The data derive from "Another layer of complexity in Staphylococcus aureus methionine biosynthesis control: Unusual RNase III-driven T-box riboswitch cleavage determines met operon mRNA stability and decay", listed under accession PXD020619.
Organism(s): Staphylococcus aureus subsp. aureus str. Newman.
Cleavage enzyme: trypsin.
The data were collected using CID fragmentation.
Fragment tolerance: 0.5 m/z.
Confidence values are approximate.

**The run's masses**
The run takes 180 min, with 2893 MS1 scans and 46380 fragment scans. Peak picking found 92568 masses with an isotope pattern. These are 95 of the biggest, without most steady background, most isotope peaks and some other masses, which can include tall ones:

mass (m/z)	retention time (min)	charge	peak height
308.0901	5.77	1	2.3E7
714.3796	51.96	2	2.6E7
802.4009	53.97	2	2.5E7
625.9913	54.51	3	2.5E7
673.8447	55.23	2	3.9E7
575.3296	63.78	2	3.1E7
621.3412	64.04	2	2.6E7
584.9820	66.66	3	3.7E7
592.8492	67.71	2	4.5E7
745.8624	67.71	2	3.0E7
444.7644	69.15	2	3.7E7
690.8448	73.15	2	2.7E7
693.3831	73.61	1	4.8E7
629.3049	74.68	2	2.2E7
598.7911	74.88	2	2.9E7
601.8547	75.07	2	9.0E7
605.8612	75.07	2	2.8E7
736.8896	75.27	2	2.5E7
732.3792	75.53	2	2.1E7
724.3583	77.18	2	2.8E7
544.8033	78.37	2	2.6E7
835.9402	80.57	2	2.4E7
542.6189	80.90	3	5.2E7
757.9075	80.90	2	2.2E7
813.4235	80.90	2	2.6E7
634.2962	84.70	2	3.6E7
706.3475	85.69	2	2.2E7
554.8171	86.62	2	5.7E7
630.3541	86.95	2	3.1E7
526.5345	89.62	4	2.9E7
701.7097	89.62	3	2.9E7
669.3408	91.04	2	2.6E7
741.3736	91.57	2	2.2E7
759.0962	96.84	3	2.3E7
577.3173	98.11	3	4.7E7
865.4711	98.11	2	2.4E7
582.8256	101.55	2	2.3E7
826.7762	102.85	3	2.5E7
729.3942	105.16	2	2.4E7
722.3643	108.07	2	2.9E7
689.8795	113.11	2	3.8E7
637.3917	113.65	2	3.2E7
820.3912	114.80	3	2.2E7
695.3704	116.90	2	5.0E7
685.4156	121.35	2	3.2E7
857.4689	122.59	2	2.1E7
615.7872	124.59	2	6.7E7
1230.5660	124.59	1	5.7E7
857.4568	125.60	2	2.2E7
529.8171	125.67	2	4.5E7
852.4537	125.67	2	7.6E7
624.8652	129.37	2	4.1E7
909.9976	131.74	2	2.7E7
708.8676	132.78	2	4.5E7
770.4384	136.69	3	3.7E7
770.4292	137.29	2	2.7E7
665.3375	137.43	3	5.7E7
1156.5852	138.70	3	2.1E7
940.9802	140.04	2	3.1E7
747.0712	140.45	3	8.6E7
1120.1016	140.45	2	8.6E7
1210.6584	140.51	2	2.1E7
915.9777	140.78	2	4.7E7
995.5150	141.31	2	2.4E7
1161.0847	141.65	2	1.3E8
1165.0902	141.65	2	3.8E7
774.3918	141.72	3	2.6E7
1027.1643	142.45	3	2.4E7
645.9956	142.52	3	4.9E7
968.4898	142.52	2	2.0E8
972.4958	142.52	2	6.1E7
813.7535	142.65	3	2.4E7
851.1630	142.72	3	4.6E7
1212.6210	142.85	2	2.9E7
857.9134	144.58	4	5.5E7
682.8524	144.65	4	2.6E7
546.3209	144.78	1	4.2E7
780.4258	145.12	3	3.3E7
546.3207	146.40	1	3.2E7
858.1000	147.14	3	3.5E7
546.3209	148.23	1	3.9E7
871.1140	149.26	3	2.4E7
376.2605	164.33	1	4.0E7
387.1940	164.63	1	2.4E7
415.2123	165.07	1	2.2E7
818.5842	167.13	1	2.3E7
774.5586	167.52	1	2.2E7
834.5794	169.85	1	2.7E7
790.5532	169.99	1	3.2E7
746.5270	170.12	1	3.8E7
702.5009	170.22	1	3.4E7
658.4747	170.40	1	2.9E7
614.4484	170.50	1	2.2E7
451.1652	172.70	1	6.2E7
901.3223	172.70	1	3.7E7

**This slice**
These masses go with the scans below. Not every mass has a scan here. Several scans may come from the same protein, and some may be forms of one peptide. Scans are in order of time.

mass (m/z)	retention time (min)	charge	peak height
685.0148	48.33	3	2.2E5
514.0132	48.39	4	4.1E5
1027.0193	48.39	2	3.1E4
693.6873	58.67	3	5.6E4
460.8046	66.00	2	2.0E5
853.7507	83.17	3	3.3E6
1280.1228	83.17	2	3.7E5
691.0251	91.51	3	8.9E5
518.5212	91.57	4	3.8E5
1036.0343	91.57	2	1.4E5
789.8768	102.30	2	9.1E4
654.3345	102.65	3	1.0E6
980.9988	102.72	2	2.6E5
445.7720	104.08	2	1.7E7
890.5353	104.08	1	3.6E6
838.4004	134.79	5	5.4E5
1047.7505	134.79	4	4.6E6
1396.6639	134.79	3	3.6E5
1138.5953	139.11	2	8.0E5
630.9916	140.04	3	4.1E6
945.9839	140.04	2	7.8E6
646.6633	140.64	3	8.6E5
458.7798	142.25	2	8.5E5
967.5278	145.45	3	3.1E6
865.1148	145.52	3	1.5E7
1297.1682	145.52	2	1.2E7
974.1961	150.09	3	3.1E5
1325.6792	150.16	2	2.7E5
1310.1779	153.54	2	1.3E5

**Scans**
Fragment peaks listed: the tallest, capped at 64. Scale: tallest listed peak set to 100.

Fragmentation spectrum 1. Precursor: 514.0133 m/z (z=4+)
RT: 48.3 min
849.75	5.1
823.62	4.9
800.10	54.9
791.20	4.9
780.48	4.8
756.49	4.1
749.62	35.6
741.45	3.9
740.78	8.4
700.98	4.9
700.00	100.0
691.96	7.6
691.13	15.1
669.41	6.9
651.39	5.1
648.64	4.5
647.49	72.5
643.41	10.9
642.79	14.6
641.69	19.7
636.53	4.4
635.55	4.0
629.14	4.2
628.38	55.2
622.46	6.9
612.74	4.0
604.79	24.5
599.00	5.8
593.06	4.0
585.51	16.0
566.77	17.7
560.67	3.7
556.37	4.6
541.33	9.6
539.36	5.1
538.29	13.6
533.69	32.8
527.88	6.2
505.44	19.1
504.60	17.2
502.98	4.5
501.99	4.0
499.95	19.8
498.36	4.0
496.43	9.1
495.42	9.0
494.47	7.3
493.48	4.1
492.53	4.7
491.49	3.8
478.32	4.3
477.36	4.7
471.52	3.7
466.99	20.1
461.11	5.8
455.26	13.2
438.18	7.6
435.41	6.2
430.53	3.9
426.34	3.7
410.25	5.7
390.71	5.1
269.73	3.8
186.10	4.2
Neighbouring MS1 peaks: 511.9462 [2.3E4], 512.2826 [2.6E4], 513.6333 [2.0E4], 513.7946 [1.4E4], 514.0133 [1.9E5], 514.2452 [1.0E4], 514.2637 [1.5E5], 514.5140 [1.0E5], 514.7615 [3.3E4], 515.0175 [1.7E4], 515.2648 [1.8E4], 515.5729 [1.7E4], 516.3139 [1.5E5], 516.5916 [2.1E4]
Rank 1: LGANVTVNDGKDLSQDAHAK
Confidence: near certain
Identified fragments:
y4 426.34
b5 455.26
y13+++ 466.99
y14+++ 499.95
y15+++ 533.69
b6-H2O 538.29
y5 541.33
b6 556.37
y16+++ 566.77
y11++ 585.51
y17+++ 604.79
y18+++ 628.38
y19+++ 647.49
y6 669.41
y13++ 700.00
y14++ 749.62
y7 756.49
y15++ 800.10

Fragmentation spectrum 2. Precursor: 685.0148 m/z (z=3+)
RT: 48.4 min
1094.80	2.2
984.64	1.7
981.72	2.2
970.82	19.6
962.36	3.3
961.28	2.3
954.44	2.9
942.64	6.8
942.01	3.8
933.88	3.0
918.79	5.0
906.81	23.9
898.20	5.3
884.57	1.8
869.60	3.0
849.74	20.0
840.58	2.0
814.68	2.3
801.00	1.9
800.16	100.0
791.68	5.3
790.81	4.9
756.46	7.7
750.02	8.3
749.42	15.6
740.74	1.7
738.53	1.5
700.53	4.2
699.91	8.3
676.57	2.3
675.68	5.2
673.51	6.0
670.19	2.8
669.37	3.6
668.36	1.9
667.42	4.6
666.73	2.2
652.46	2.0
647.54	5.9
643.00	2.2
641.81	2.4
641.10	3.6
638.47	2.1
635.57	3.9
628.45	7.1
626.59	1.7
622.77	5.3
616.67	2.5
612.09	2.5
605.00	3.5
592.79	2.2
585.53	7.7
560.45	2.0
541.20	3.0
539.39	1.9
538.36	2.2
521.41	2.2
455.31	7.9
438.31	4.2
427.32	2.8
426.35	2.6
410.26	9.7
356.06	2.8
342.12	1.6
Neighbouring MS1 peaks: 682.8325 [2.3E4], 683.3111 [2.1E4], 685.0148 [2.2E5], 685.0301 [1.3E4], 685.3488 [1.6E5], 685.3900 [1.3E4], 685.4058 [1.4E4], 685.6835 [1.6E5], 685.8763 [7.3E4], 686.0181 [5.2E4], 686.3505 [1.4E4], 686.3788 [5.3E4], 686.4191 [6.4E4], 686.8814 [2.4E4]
The same neutral mass as scan 1, at another charge and at about the same time. The peaks in common include scan 1's y4, y5, y6, y7, y11++, y13++, y14++ and y15++.
Rank 1: LGANVTVNDGKDLSQDAHAK
Confidence: near certain
Identified fragments:
b4 356.06
y4 426.35
b5 455.31
y5 541.20
y11++ 585.53
b12++ 592.79
y6 669.37
y13++ 699.91
y14++ 749.42
y7 756.46
y15++ 800.16
y16++ or b17++ 849.74
y8 869.60
y17++ 906.81
y18++ 942.01
y19++ 970.82

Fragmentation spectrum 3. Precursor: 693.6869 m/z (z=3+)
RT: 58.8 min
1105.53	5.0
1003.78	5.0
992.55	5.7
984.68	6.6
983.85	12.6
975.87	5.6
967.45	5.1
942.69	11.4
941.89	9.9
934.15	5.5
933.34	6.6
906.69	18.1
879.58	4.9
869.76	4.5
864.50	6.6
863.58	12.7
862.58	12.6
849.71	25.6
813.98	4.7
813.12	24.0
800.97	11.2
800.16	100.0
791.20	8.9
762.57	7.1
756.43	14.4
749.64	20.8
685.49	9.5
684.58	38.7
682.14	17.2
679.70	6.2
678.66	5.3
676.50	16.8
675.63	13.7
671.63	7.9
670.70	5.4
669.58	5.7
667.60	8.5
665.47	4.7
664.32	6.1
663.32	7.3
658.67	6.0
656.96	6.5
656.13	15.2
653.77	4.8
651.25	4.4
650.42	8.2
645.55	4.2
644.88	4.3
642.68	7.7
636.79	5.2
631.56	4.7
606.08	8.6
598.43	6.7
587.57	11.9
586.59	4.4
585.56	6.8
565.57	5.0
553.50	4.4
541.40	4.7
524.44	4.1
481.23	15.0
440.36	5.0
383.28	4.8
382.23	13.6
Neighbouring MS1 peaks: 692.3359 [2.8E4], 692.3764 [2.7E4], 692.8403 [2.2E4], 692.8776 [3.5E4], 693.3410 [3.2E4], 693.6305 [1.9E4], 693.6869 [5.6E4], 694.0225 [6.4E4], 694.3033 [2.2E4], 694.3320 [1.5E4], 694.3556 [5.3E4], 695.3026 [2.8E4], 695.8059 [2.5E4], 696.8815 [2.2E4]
Relative to scan 1, this peptide measures about 26.01 Da heavier. Shared peaks include scan 1's y5, y7, y11++, y14++ and y15++. Shifted by that mass: that scan's b5 to 481.23.
Rank 1: [Delta:H(2)C(2)]-LGANVTVNDGKDLSQDAHAK
Confidence: very likely
Identified fragments:
b4 382.23
b4 isotope 383.28
b5 481.23
y5 541.40
y11++ 585.56
b12++ 606.08
y14++ 749.64
y7 756.43
y15++ 800.16
y16++ 849.71
y17++ 906.69
y18++ 941.89

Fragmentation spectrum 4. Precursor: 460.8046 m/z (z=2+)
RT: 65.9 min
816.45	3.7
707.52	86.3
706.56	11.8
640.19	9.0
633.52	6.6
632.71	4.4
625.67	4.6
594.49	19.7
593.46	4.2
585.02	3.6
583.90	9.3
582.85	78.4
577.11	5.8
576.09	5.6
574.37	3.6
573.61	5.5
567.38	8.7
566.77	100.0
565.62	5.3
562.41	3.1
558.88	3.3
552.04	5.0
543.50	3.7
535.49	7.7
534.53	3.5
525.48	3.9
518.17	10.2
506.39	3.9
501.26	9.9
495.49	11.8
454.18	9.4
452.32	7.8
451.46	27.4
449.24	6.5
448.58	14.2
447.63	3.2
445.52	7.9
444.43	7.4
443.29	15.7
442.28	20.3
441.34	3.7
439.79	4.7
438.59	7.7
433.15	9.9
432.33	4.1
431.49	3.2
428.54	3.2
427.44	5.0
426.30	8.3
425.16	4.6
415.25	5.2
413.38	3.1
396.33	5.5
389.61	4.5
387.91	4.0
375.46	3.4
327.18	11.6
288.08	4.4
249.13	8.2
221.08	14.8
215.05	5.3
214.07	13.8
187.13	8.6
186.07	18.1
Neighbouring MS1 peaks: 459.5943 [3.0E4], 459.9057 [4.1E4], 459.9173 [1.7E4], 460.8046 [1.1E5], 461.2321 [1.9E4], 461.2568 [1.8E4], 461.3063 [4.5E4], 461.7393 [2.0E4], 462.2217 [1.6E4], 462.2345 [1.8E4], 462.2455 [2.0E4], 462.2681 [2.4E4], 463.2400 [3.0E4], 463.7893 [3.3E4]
Rank 1: NVLVVGLAK[Label:13C(6)15N(2)]
Confidence: very likely
Identified fragments:
a2 186.07
b2 214.07
b3 327.18
y4 396.33
b4 426.30
y5 495.49
b5 525.48
y6 594.49
y7 707.52

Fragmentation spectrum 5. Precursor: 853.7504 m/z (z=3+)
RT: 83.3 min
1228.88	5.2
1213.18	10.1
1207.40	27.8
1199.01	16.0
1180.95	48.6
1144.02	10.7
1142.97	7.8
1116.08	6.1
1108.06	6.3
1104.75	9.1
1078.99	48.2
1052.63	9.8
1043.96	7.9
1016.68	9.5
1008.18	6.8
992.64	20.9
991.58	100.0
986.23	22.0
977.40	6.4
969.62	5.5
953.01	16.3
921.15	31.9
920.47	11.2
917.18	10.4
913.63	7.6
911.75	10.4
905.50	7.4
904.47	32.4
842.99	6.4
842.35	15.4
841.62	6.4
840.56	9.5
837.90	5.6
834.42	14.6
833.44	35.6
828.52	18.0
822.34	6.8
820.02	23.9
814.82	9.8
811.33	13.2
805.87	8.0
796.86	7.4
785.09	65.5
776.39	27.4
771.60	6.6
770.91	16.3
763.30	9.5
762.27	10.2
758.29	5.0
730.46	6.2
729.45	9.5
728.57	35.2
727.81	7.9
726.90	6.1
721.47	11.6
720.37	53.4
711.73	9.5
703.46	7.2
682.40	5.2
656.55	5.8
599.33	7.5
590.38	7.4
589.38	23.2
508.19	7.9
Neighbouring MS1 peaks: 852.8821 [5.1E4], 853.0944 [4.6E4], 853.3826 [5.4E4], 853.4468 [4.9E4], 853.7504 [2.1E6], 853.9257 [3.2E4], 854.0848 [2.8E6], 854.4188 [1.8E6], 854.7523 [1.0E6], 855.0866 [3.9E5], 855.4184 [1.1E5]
Rank 1: AQEQAQAIEKDENISALMNAEQK
Confidence: near certain
Identified fragments:
y5 589.38
y5 isotope 590.38
y6 720.37
y6 isotope 721.47
b13++ 728.57
b14++ 785.09
b15++ 828.52
y7 833.44
y7 isotope 834.42
b8 840.56
b8 isotope 841.62
y8 904.47
y8 isotope 905.50
y16++ 917.18
b17++ 920.47
b9 969.62
b18++ 986.23
y9 991.58
y9 isotope 992.64
y18++ 1016.68
b20++ 1078.99
y10 1104.75
y20++ 1116.08
y21++ 1180.95
b22++ 1207.40

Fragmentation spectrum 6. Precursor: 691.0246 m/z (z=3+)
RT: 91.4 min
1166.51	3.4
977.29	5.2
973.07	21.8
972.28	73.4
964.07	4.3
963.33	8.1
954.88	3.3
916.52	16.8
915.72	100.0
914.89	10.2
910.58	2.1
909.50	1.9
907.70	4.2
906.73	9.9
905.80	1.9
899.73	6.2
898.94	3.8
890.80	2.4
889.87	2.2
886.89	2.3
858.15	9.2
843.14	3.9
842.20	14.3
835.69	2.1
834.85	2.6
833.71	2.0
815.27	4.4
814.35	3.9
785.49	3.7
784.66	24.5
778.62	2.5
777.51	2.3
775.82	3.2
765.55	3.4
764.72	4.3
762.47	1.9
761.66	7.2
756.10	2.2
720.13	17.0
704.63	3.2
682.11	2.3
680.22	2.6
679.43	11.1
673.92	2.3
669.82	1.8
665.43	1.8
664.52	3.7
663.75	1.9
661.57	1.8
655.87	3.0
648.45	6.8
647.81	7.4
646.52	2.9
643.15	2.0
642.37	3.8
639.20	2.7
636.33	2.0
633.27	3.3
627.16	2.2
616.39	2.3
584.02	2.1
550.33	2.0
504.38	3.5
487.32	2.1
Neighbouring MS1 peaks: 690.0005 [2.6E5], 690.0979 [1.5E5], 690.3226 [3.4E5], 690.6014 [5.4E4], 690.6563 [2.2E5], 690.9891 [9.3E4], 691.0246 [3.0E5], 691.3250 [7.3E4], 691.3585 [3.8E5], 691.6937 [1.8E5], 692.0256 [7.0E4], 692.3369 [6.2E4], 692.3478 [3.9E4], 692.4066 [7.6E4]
Rank 1: KLFDEFRETQINFQQK
Confidence: near certain
Identified fragments:
b4 504.38
y4 550.33
b5 633.27
y11++ 720.13
y6 777.51
y12++ 784.66
y13++ 842.20
y14-H2O++ 906.73
y14++ 915.72
b15++ or y15-H2O++ 963.33
y15++ 972.28
b9 1166.51

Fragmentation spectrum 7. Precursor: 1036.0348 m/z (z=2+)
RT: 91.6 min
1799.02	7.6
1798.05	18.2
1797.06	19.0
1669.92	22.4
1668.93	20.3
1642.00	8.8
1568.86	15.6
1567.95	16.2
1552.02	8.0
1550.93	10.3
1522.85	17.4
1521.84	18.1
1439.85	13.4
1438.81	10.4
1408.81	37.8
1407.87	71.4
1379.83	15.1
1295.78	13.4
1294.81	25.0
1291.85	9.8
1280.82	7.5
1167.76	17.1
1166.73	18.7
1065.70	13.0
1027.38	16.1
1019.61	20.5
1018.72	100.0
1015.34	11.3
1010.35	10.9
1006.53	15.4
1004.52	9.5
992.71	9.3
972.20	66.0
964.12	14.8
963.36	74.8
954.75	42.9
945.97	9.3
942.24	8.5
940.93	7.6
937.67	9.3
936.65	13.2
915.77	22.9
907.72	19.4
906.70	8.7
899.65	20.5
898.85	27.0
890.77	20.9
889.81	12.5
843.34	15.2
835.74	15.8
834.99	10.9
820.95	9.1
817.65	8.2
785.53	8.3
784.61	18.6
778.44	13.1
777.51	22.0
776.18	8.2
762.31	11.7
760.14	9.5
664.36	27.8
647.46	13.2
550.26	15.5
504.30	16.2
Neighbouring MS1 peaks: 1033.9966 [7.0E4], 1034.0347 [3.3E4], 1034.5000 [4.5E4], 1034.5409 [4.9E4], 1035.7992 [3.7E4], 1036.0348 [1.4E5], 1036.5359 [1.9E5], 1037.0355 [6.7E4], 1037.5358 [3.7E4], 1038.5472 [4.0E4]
Same neutral mass as scan 6, in a different charge state and at about the same time. The peaks in common include that scan's b9, y6, y12++, y14++ and y15++.
Rank 1: KLFDEFRETQINFQQK
Confidence: near certain
Identified fragments:
y5-NH3 647.46
y5 664.36
y6 777.51
y6 isotope 778.44
y12++ 784.61
y14++ 915.77
b7 936.65
b7 isotope 937.67
b15++ or y15-H2O++ 963.36
y15++ 972.20
y8 1006.53
parent-H2O++ 1027.38
b8 1065.70
b9 1166.73
b9 isotope 1167.76
y10 1291.85
b10 1294.81
b10 isotope 1295.78
a11 1379.83
b11 1407.87
b11 isotope 1408.81
y11 1438.81
b12 1521.84
b12 isotope 1522.85
y12-NH3 1550.93
y12-NH3 isotope 1552.02
y12 1567.95
y12 isotope 1568.86
b13 1668.93
b13 isotope 1669.92
b14 1797.06
b14 isotope 1798.05

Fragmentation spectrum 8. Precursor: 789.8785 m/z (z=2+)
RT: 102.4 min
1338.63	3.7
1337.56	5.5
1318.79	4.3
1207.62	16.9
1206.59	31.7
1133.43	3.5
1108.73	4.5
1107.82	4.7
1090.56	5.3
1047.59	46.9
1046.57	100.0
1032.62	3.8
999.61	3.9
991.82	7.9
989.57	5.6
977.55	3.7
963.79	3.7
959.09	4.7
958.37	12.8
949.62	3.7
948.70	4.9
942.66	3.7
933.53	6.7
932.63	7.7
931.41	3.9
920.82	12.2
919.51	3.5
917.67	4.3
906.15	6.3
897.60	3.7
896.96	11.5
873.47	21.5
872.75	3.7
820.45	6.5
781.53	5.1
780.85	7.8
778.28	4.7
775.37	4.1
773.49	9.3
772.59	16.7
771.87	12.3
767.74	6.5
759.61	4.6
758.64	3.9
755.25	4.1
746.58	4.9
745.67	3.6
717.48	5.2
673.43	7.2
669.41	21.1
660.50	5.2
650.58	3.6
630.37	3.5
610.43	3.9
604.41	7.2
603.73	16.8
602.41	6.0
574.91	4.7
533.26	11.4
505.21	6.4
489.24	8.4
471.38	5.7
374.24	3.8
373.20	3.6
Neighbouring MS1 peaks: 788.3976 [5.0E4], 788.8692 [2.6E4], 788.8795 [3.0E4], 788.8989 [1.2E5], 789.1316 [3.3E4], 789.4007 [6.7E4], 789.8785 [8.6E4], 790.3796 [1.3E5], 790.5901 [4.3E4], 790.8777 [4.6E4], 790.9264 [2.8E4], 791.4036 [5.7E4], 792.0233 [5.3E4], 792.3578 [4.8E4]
Rank 1: AGIMC[Carbamidomethyl]PEFAIGMGPK
Confidence: near certain
Identified fragments:
b4 373.20
y5 489.24
a5 505.21
b5 533.26
y6 602.41
y11++ 603.73
b6 630.37
y12++ 669.41
y7 673.43
parent-H2O++ 780.85
y8 820.45
y9-H2O 931.41
b9 977.55
y10 1046.57
y10 isotope 1047.59
b10 1090.56
y11 1206.59
y11 isotope 1207.62
y12 1337.56
y12 isotope 1338.63

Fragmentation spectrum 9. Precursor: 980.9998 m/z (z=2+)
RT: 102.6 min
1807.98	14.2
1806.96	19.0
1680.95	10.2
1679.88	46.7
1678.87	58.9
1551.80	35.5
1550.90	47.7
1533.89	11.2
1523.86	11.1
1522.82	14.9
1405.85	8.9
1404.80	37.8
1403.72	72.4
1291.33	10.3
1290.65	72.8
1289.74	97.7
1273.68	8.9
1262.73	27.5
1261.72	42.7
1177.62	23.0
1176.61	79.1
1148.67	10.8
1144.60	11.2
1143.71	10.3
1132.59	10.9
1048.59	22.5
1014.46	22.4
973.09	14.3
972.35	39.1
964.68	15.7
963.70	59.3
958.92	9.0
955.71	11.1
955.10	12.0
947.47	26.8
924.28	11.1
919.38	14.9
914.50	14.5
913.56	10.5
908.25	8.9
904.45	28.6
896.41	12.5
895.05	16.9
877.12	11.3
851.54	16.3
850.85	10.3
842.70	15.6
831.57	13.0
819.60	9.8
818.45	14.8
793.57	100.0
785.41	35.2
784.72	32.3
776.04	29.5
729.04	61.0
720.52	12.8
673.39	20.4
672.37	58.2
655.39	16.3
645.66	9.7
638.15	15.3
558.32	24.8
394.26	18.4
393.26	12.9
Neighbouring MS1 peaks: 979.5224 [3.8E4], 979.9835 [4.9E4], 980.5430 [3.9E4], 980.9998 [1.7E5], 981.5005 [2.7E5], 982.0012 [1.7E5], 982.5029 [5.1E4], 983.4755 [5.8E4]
Rank 1: LFDEFR[Label:13C(6)15N(4)]ETQINFQQK[Label:13C(6)15N(2)]
Confidence: near certain
Identified fragments:
y3-H2O 393.26
y3-NH3 394.26
y4 558.32
y5-NH3 or y10++ 655.39
y5 672.37
y5 isotope 673.39
y11++ 729.04
b12++ 776.04
y6 785.41
y12++ 793.57
b6 818.45
b6 isotope 819.60
y13++ 850.85
y7 913.56
b7 947.47
parent-H2O++ 972.35
y8 1014.46
b8 1048.59
y9 1143.71
b9 1176.61
b9 isotope 1177.62
b10 1289.74
b10 isotope 1290.65
b11 1403.72
b11 isotope 1404.80
a12 1522.82
b12 1550.90
b12 isotope 1551.80
b13 1678.87
b13 isotope 1679.88
b14 1806.96
b14 isotope 1807.98

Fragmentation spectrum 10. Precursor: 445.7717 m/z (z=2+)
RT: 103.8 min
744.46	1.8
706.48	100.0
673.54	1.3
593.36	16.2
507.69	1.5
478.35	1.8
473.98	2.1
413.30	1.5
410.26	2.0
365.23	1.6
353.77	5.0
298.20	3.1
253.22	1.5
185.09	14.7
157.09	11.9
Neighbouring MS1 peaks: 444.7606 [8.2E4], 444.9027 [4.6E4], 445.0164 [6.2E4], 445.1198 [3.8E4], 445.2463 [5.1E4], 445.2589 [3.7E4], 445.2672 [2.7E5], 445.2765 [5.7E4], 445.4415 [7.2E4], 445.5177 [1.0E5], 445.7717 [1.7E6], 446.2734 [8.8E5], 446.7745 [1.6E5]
Rank 1: AIIDIFAK
Confidence: near certain
Identified fragments:
a2 157.09
b2 185.09
b3 298.20
y6++ 353.77
y3 365.23
y7++ 410.26
b4 413.30
y5 593.36
y6 706.48
b7 744.46

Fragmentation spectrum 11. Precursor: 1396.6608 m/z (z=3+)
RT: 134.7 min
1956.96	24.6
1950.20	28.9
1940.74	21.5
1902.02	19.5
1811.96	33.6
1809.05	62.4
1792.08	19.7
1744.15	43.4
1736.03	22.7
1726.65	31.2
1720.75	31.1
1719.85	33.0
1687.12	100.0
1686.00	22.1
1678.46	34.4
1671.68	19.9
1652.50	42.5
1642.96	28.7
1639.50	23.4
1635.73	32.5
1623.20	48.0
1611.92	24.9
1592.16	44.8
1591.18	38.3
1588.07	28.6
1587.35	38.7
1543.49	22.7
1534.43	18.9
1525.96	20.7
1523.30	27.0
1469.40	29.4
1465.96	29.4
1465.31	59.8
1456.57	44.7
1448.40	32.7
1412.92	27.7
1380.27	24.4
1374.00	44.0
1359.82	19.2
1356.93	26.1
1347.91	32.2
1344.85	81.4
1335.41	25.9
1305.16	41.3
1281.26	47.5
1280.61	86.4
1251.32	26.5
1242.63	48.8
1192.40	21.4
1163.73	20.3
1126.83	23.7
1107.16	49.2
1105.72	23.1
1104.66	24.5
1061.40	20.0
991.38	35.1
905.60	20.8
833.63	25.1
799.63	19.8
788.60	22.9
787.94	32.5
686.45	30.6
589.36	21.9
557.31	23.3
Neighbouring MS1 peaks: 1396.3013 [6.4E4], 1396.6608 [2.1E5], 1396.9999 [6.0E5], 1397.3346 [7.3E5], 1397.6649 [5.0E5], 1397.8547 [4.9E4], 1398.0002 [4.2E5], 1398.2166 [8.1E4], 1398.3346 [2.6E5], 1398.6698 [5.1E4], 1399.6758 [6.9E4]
Against scan 5, the neutral mass is about 1628.73 Da heavier. Recurring here: that scan's y5, y7 and y10.
Rank 1: QMQGEEIAEEDLQKAQEQAQAIEKDENISALMNAEQK
Confidence: very likely
Identified fragments:
b5-NH3 557.31
y5 589.36
b6-NH3 686.45
a7 788.60
b7-NH3 799.63
y7 833.63
y10 1104.66
b11-H2O 1242.63
y23++ 1280.61
y24-H2O++ 1335.41
y12 1347.91
b12 1374.00
y14 1591.18
y14 isotope 1592.16
b14-H2O 1611.92
b30++ 1678.46
y30++ 1687.12
y15 1719.85
y15 isotope 1720.75

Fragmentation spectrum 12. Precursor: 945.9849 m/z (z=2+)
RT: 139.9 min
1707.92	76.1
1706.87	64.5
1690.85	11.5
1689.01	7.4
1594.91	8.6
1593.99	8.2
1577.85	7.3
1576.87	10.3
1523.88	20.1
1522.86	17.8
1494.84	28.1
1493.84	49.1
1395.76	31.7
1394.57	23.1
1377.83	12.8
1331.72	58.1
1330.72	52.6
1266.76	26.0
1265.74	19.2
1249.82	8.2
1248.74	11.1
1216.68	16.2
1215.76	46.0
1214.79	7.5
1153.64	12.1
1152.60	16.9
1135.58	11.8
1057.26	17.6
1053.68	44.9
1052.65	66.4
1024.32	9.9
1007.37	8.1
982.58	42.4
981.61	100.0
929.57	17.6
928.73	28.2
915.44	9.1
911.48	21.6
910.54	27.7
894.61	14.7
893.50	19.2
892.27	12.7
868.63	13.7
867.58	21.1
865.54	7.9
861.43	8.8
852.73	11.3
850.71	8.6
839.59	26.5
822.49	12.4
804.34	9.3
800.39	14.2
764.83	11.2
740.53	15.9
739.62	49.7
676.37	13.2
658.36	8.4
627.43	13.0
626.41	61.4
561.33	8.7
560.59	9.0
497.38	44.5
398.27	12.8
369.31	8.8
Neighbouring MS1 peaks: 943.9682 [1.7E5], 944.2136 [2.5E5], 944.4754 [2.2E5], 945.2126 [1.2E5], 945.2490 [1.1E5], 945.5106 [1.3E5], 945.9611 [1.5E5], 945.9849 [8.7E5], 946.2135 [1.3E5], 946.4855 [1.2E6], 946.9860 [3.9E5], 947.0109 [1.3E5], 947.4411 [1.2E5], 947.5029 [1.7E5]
Rank 1: AVNLYDYANQLEQALR[Label:13C(6)15N(4)]
Confidence: near certain
Identified fragments:
y3 369.31
b4 398.27
y4 497.38
b5 561.33
y5 626.41
y5 isotope 627.43
b6-H2O 658.36
b6 676.37
y6 739.62
y6 isotope 740.53
b7-NH3 822.49
b7 839.59
y7 867.58
y7 isotope 868.63
b8-NH3 893.50
b8 910.54
y8 981.61
y8 isotope 982.58
y9 1052.65
y9 isotope 1053.68
b10-NH3 1135.58
b10 1152.60
b10 isotope 1153.64
y10 1215.76
y10 isotope 1216.68
b11-NH3 1248.74
b11-NH3 isotope 1249.82
b11 1265.74
y11 1330.72
y12 1493.84
y12 isotope 1494.84
b13 1522.86
b13 isotope 1523.88
b14-NH3 1576.87
b14-NH3 isotope 1577.85
b15-H2O 1689.01
b15 1706.87
b15 isotope 1707.92

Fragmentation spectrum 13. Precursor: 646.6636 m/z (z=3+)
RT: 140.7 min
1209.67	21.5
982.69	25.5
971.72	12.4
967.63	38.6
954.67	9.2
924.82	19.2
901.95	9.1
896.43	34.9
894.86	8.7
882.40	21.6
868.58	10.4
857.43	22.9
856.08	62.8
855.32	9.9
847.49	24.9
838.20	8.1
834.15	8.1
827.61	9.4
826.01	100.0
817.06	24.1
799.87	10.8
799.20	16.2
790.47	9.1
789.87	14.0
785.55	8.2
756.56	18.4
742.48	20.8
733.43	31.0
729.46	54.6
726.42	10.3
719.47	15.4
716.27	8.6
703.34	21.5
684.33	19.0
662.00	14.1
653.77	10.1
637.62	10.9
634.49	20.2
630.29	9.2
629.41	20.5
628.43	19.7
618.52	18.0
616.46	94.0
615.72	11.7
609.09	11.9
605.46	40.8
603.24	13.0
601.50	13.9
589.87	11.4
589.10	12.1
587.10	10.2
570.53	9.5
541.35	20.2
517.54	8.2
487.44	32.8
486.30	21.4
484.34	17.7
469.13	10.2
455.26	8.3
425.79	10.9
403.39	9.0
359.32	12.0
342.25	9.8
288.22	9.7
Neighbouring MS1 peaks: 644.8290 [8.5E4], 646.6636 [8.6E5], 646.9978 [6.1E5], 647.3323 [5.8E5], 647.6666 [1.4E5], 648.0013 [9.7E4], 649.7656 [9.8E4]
Rank 1: [Carbamidomethyl]-AVNLYDYANQLEQALR
Confidence: likely
Identified fragments:
y2 288.22
b3 342.25
y3 359.32
b4 455.26
b8++ 484.34
y8++ 486.30
y4 487.44
b9++ 541.35
b10++ 605.46
y5 616.46
b5 618.52
b11++ 662.00
b12++ 726.42
y6 729.46
b6 733.43
y12++ 742.48
y13++ 799.20
b14++ 826.01
y14++ 856.08
y7 857.43
b7 896.43
b8 967.63
y8 971.72
b10 1209.67

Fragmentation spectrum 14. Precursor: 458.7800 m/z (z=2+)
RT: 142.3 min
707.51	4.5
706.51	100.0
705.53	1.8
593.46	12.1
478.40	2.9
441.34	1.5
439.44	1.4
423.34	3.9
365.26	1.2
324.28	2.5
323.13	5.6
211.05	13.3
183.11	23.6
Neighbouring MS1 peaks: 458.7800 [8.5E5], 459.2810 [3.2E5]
Against scan 10, this peptide measures about 26.02 Da heavier. Shared peaks include scan 10's y3, y5 and y6. Shifted by that mass: that scan's b2 to 211.05, b3 to 324.28.
Rank 1: [Delta:H(2)C(2)]-AIIDIFAK
Confidence: toss-up
Identified fragments:
a2 183.11
b2 211.05
b3 324.28
y3 365.26
y4 478.40
y5 593.46
y6 706.51
y6 isotope 707.51

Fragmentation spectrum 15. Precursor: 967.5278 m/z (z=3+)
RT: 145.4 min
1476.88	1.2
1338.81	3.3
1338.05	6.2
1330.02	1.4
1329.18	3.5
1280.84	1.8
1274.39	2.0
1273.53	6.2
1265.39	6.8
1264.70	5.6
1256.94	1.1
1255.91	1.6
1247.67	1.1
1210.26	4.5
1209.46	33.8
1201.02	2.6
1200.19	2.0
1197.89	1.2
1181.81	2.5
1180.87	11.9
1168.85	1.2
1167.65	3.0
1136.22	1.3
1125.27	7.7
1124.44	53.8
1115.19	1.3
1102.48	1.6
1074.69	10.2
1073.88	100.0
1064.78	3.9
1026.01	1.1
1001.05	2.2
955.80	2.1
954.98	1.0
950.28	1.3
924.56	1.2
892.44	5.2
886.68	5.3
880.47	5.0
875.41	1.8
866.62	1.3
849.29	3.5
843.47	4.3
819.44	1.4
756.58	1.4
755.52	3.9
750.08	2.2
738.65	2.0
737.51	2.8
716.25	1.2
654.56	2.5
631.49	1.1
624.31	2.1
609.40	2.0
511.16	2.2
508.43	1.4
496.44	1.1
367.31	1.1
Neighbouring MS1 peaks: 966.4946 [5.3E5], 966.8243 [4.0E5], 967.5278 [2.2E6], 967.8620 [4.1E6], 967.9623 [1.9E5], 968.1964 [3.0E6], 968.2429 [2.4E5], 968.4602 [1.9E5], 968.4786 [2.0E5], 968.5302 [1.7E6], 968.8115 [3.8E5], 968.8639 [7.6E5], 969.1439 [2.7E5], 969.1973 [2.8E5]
Rank 1: LIEQGLTPEGLLNEILGEDHVQILEK
Confidence: near certain
Identified fragments:
b6 654.56
b7-H2O 737.51
y20+++ 750.08
b7 755.52
b7 isotope 756.58
y24+++ 892.44
y19-H2O++ 1064.78
y19++ 1073.88
y20++ 1124.44
y10 1167.65
y21++ 1180.87
y22++ 1209.46
b12 1264.70
y23++ 1273.53
y24++ 1338.05

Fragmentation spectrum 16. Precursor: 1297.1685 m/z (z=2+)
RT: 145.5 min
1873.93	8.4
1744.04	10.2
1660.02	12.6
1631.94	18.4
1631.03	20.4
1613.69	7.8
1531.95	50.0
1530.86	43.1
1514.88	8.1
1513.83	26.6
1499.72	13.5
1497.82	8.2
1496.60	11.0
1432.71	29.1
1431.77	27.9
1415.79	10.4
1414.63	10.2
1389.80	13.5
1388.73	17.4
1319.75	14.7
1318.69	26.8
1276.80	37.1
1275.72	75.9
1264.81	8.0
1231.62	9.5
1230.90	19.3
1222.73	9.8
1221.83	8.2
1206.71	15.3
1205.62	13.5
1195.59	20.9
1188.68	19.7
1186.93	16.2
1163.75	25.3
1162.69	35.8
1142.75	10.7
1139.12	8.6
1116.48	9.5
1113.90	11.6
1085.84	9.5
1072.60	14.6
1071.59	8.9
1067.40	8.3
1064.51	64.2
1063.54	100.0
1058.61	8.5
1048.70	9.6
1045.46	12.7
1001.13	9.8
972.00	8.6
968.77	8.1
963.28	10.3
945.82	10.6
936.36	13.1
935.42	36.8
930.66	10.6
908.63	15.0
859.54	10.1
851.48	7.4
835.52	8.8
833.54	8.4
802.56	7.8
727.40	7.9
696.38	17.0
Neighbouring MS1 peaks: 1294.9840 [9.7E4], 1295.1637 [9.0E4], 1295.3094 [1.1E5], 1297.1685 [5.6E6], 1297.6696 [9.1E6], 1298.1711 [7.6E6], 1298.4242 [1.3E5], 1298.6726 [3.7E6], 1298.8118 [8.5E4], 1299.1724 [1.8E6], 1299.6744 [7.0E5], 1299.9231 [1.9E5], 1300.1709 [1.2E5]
Rank 1: MSQVFQEINQIIVKPLDEIYAD
Confidence: near certain
Identified fragments:
y8 935.42
y8 isotope 936.36
y17++ 1001.13
y9 1063.54
y9 isotope 1064.51
y10 1162.69
y10 isotope 1163.75
b10 1205.62
y21++ 1231.62
y11 1275.72
y11 isotope 1276.80
b11 1318.69
b11 isotope 1319.75
y12 1388.73
y12 isotope 1389.80
b12 1431.77
b12 isotope 1432.71
b13-NH3 1513.83
b13-NH3 isotope 1514.88
b13 1530.86
b13 isotope 1531.95
y15 1744.04

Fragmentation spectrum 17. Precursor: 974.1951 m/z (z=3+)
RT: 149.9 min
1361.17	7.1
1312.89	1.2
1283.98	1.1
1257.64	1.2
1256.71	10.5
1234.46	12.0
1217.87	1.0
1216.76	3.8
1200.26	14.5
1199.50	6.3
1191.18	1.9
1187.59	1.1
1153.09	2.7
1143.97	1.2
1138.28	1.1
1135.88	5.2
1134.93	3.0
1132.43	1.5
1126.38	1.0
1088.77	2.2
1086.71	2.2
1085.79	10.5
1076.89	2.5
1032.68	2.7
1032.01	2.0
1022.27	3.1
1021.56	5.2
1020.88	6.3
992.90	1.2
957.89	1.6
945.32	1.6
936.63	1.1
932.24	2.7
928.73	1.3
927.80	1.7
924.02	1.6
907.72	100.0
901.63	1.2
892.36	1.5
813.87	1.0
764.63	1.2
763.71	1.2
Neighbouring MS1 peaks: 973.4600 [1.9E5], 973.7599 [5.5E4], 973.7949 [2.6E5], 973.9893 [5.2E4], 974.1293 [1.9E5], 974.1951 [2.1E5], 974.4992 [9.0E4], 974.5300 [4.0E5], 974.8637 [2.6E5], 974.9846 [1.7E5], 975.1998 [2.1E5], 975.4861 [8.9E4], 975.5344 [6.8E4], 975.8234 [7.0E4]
Rank 1: SLPGVYQISLNLLESELKEAYDLGIR
Confidence: very likely
Identified fragments:
y24+++ 907.72
y16++ 932.24
y19++ 1088.77
y21++ 1234.46

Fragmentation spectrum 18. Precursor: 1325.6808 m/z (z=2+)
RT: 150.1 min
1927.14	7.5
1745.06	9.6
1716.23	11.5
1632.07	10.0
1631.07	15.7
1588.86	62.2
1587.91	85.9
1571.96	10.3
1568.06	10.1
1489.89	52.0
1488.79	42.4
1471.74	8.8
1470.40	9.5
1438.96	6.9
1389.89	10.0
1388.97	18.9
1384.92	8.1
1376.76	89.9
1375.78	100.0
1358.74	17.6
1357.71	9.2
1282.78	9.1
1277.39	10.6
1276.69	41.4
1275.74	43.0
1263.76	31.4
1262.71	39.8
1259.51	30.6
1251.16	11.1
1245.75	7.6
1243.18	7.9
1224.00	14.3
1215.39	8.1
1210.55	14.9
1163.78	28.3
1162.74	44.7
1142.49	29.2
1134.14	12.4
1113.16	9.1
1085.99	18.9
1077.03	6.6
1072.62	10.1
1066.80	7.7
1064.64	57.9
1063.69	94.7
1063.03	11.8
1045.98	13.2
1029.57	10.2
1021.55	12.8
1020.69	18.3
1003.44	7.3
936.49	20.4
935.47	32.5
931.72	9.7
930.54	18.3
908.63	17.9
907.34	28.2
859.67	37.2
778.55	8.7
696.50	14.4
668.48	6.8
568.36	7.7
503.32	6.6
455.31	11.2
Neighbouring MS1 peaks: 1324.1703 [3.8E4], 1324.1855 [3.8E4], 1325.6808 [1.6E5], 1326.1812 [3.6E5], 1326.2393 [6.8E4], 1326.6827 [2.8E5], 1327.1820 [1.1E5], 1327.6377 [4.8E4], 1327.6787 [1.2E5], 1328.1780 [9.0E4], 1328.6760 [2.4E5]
Rank 1: [Carbamidomethyl]-MSQVFQEINQIIVKPLDEIYAD
Confidence: toss-up
Other candidates: MSQVFQE[Carbamidomethyl]INQIIVKPLDEIYAD [long shot]
The fragments leave the site open.
Identified fragments (best match):
b4 503.32
b6 778.55
b7 or b15++ 907.34
y8 935.47
y8 isotope 936.49
b8-NH3 1003.44
b8 1020.69
b8 isotope 1021.55
y9 1063.69
y9 isotope 1064.64
b19++ 1142.49
y10 1162.74
y10 isotope 1163.78
b20++ 1224.00
b10-NH3 1245.75
b21++ 1259.51
b10 1262.71
b10 isotope 1263.76
y11 1275.74
y11 isotope 1276.69
b11-H2O 1357.71
b11-NH3 1358.74
b11 1375.78
b11 isotope 1376.76
y12 1388.97
y12 isotope 1389.89
b12-NH3 1471.74
b12 1488.79
b13 1587.91
b13 isotope 1588.86
y14 1631.07
y14 isotope 1632.07
b14 1716.23

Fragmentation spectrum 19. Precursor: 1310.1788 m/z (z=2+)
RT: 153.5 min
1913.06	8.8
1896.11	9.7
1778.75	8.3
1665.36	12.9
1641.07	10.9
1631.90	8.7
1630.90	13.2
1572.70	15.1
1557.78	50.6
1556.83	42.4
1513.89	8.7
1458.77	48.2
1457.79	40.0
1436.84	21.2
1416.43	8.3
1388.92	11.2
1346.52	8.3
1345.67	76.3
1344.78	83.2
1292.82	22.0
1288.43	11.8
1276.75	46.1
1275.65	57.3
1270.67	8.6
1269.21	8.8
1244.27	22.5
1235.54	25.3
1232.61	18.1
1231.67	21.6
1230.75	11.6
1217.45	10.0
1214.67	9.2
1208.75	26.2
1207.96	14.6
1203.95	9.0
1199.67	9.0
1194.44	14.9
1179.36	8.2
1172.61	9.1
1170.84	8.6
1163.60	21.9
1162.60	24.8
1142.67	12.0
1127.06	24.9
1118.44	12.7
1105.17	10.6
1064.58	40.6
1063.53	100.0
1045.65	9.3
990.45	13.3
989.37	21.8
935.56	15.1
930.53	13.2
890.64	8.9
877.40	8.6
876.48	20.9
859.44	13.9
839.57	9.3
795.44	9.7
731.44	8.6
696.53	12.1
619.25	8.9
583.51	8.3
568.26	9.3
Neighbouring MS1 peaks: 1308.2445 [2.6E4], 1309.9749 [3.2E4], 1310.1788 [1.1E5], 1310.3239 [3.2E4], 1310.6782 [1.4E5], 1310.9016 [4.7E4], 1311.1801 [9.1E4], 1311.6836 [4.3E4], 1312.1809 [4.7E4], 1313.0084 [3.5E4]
Rank 1: [Delta:H(2)C(2)]-MSQVFQEINQIIVKPLDEIYAD
Confidence: long shot
Identified fragments:
b5 619.25
b7-NH3 859.44
b7 876.48
b7 isotope 877.40
y8 935.56
b8 989.37
b8 isotope 990.45
y9-H2O 1045.65
y9 1063.53
y9 isotope 1064.58
y10 1162.60
y10 isotope 1163.60
b10-NH3 1214.67
b10 1231.67
b10 isotope 1232.61
y11 1275.65
y11 isotope 1276.75
b11 1344.78
b11 isotope 1345.67
y12 1388.92
b12 1457.79
b13 1556.83
b13 isotope 1557.78
y14 1630.90
y14 isotope 1631.90

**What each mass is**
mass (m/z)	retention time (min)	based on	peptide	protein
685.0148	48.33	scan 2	LGANVTVNDGKDLSQDAHAK	murD
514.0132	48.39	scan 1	LGANVTVNDGKDLSQDAHAK	murD
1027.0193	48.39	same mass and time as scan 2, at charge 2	LGANVTVNDGKDLSQDAHAK	murD
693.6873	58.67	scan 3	[Delta:H(2)C(2)]-LGANVTVNDGKDLSQDAHAK	murD
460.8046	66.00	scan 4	NVLVVGLAK[Label:13C(6)15N(2)]	murD
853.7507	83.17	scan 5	AQEQAQAIEKDENISALMNAEQK	NWMN_1737
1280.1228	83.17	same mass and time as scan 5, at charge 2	AQEQAQAIEKDENISALMNAEQK	NWMN_1737
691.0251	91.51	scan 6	KLFDEFRETQINFQQK	NWMN_1737
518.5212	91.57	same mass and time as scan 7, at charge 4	KLFDEFRETQINFQQK	NWMN_1737
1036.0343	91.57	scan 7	KLFDEFRETQINFQQK	NWMN_1737
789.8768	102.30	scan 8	AGIMC[Carbamidomethyl]PEFAIGMGPK	SAV1262
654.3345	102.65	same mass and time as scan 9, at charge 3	LFDEFR[Label:13C(6)15N(4)]ETQINFQQK[Label:13C(6)15N(2)]	NWMN_1737
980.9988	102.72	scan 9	LFDEFR[Label:13C(6)15N(4)]ETQINFQQK[Label:13C(6)15N(2)]	NWMN_1737
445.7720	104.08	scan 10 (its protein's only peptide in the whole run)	AIIDIFAK	psmA4 (rests on one peptide)
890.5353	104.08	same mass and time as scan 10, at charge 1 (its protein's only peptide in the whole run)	AIIDIFAK	psmA4 (rests on one peptide)
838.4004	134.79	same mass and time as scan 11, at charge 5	QMQGEEIAEEDLQKAQEQAQAIEKDENISALMNAEQK	NWMN_1737
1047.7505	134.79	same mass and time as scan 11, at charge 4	QMQGEEIAEEDLQKAQEQAQAIEKDENISALMNAEQK	NWMN_1737
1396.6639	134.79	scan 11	QMQGEEIAEEDLQKAQEQAQAIEKDENISALMNAEQK	NWMN_1737
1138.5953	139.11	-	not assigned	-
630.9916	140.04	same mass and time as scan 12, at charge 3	AVNLYDYANQLEQALR[Label:13C(6)15N(4)]	NWMN_1737
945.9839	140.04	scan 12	AVNLYDYANQLEQALR[Label:13C(6)15N(4)]	NWMN_1737
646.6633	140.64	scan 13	[Carbamidomethyl]-AVNLYDYANQLEQALR (uncertain)	NWMN_1737, if the peptide is right
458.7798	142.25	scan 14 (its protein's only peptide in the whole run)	[Delta:H(2)C(2)]-AIIDIFAK (uncertain)	psmA4, if the peptide is right (rests on one peptide)
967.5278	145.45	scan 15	LIEQGLTPEGLLNEILGEDHVQILEK	hslO
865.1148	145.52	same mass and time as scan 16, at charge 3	MSQVFQEINQIIVKPLDEIYAD	NWMN_1737
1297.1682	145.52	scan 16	MSQVFQEINQIIVKPLDEIYAD	NWMN_1737
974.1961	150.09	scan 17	SLPGVYQISLNLLESELKEAYDLGIR	hemB
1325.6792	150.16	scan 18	[Carbamidomethyl]-MSQVFQEINQIIVKPLDEIYAD (only a guess)	NWMN_1737, if the peptide is right
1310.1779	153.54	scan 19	[Delta:H(2)C(2)]-MSQVFQEINQIIVKPLDEIYAD (only a guess)	NWMN_1737, if the peptide is right

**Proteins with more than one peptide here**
- Scans 1, 2, 3 and 4: 2 peptides of UDP-N-acetylmuramoylalanine--D-glutamate ligase (murD, A6QG83). These scans cover residues 11-19 and 31-50 of its 449 residues.
- Scans 5, 6, 7, 9, 11, 12 and 16: 6 peptides of UPF0342 protein NWMN_1737 (NWMN_1737, A6QI27). These scans cover residues 2-17 and 40-114 of its 114 residues. Scans 13, 18 and 19 may belong here too.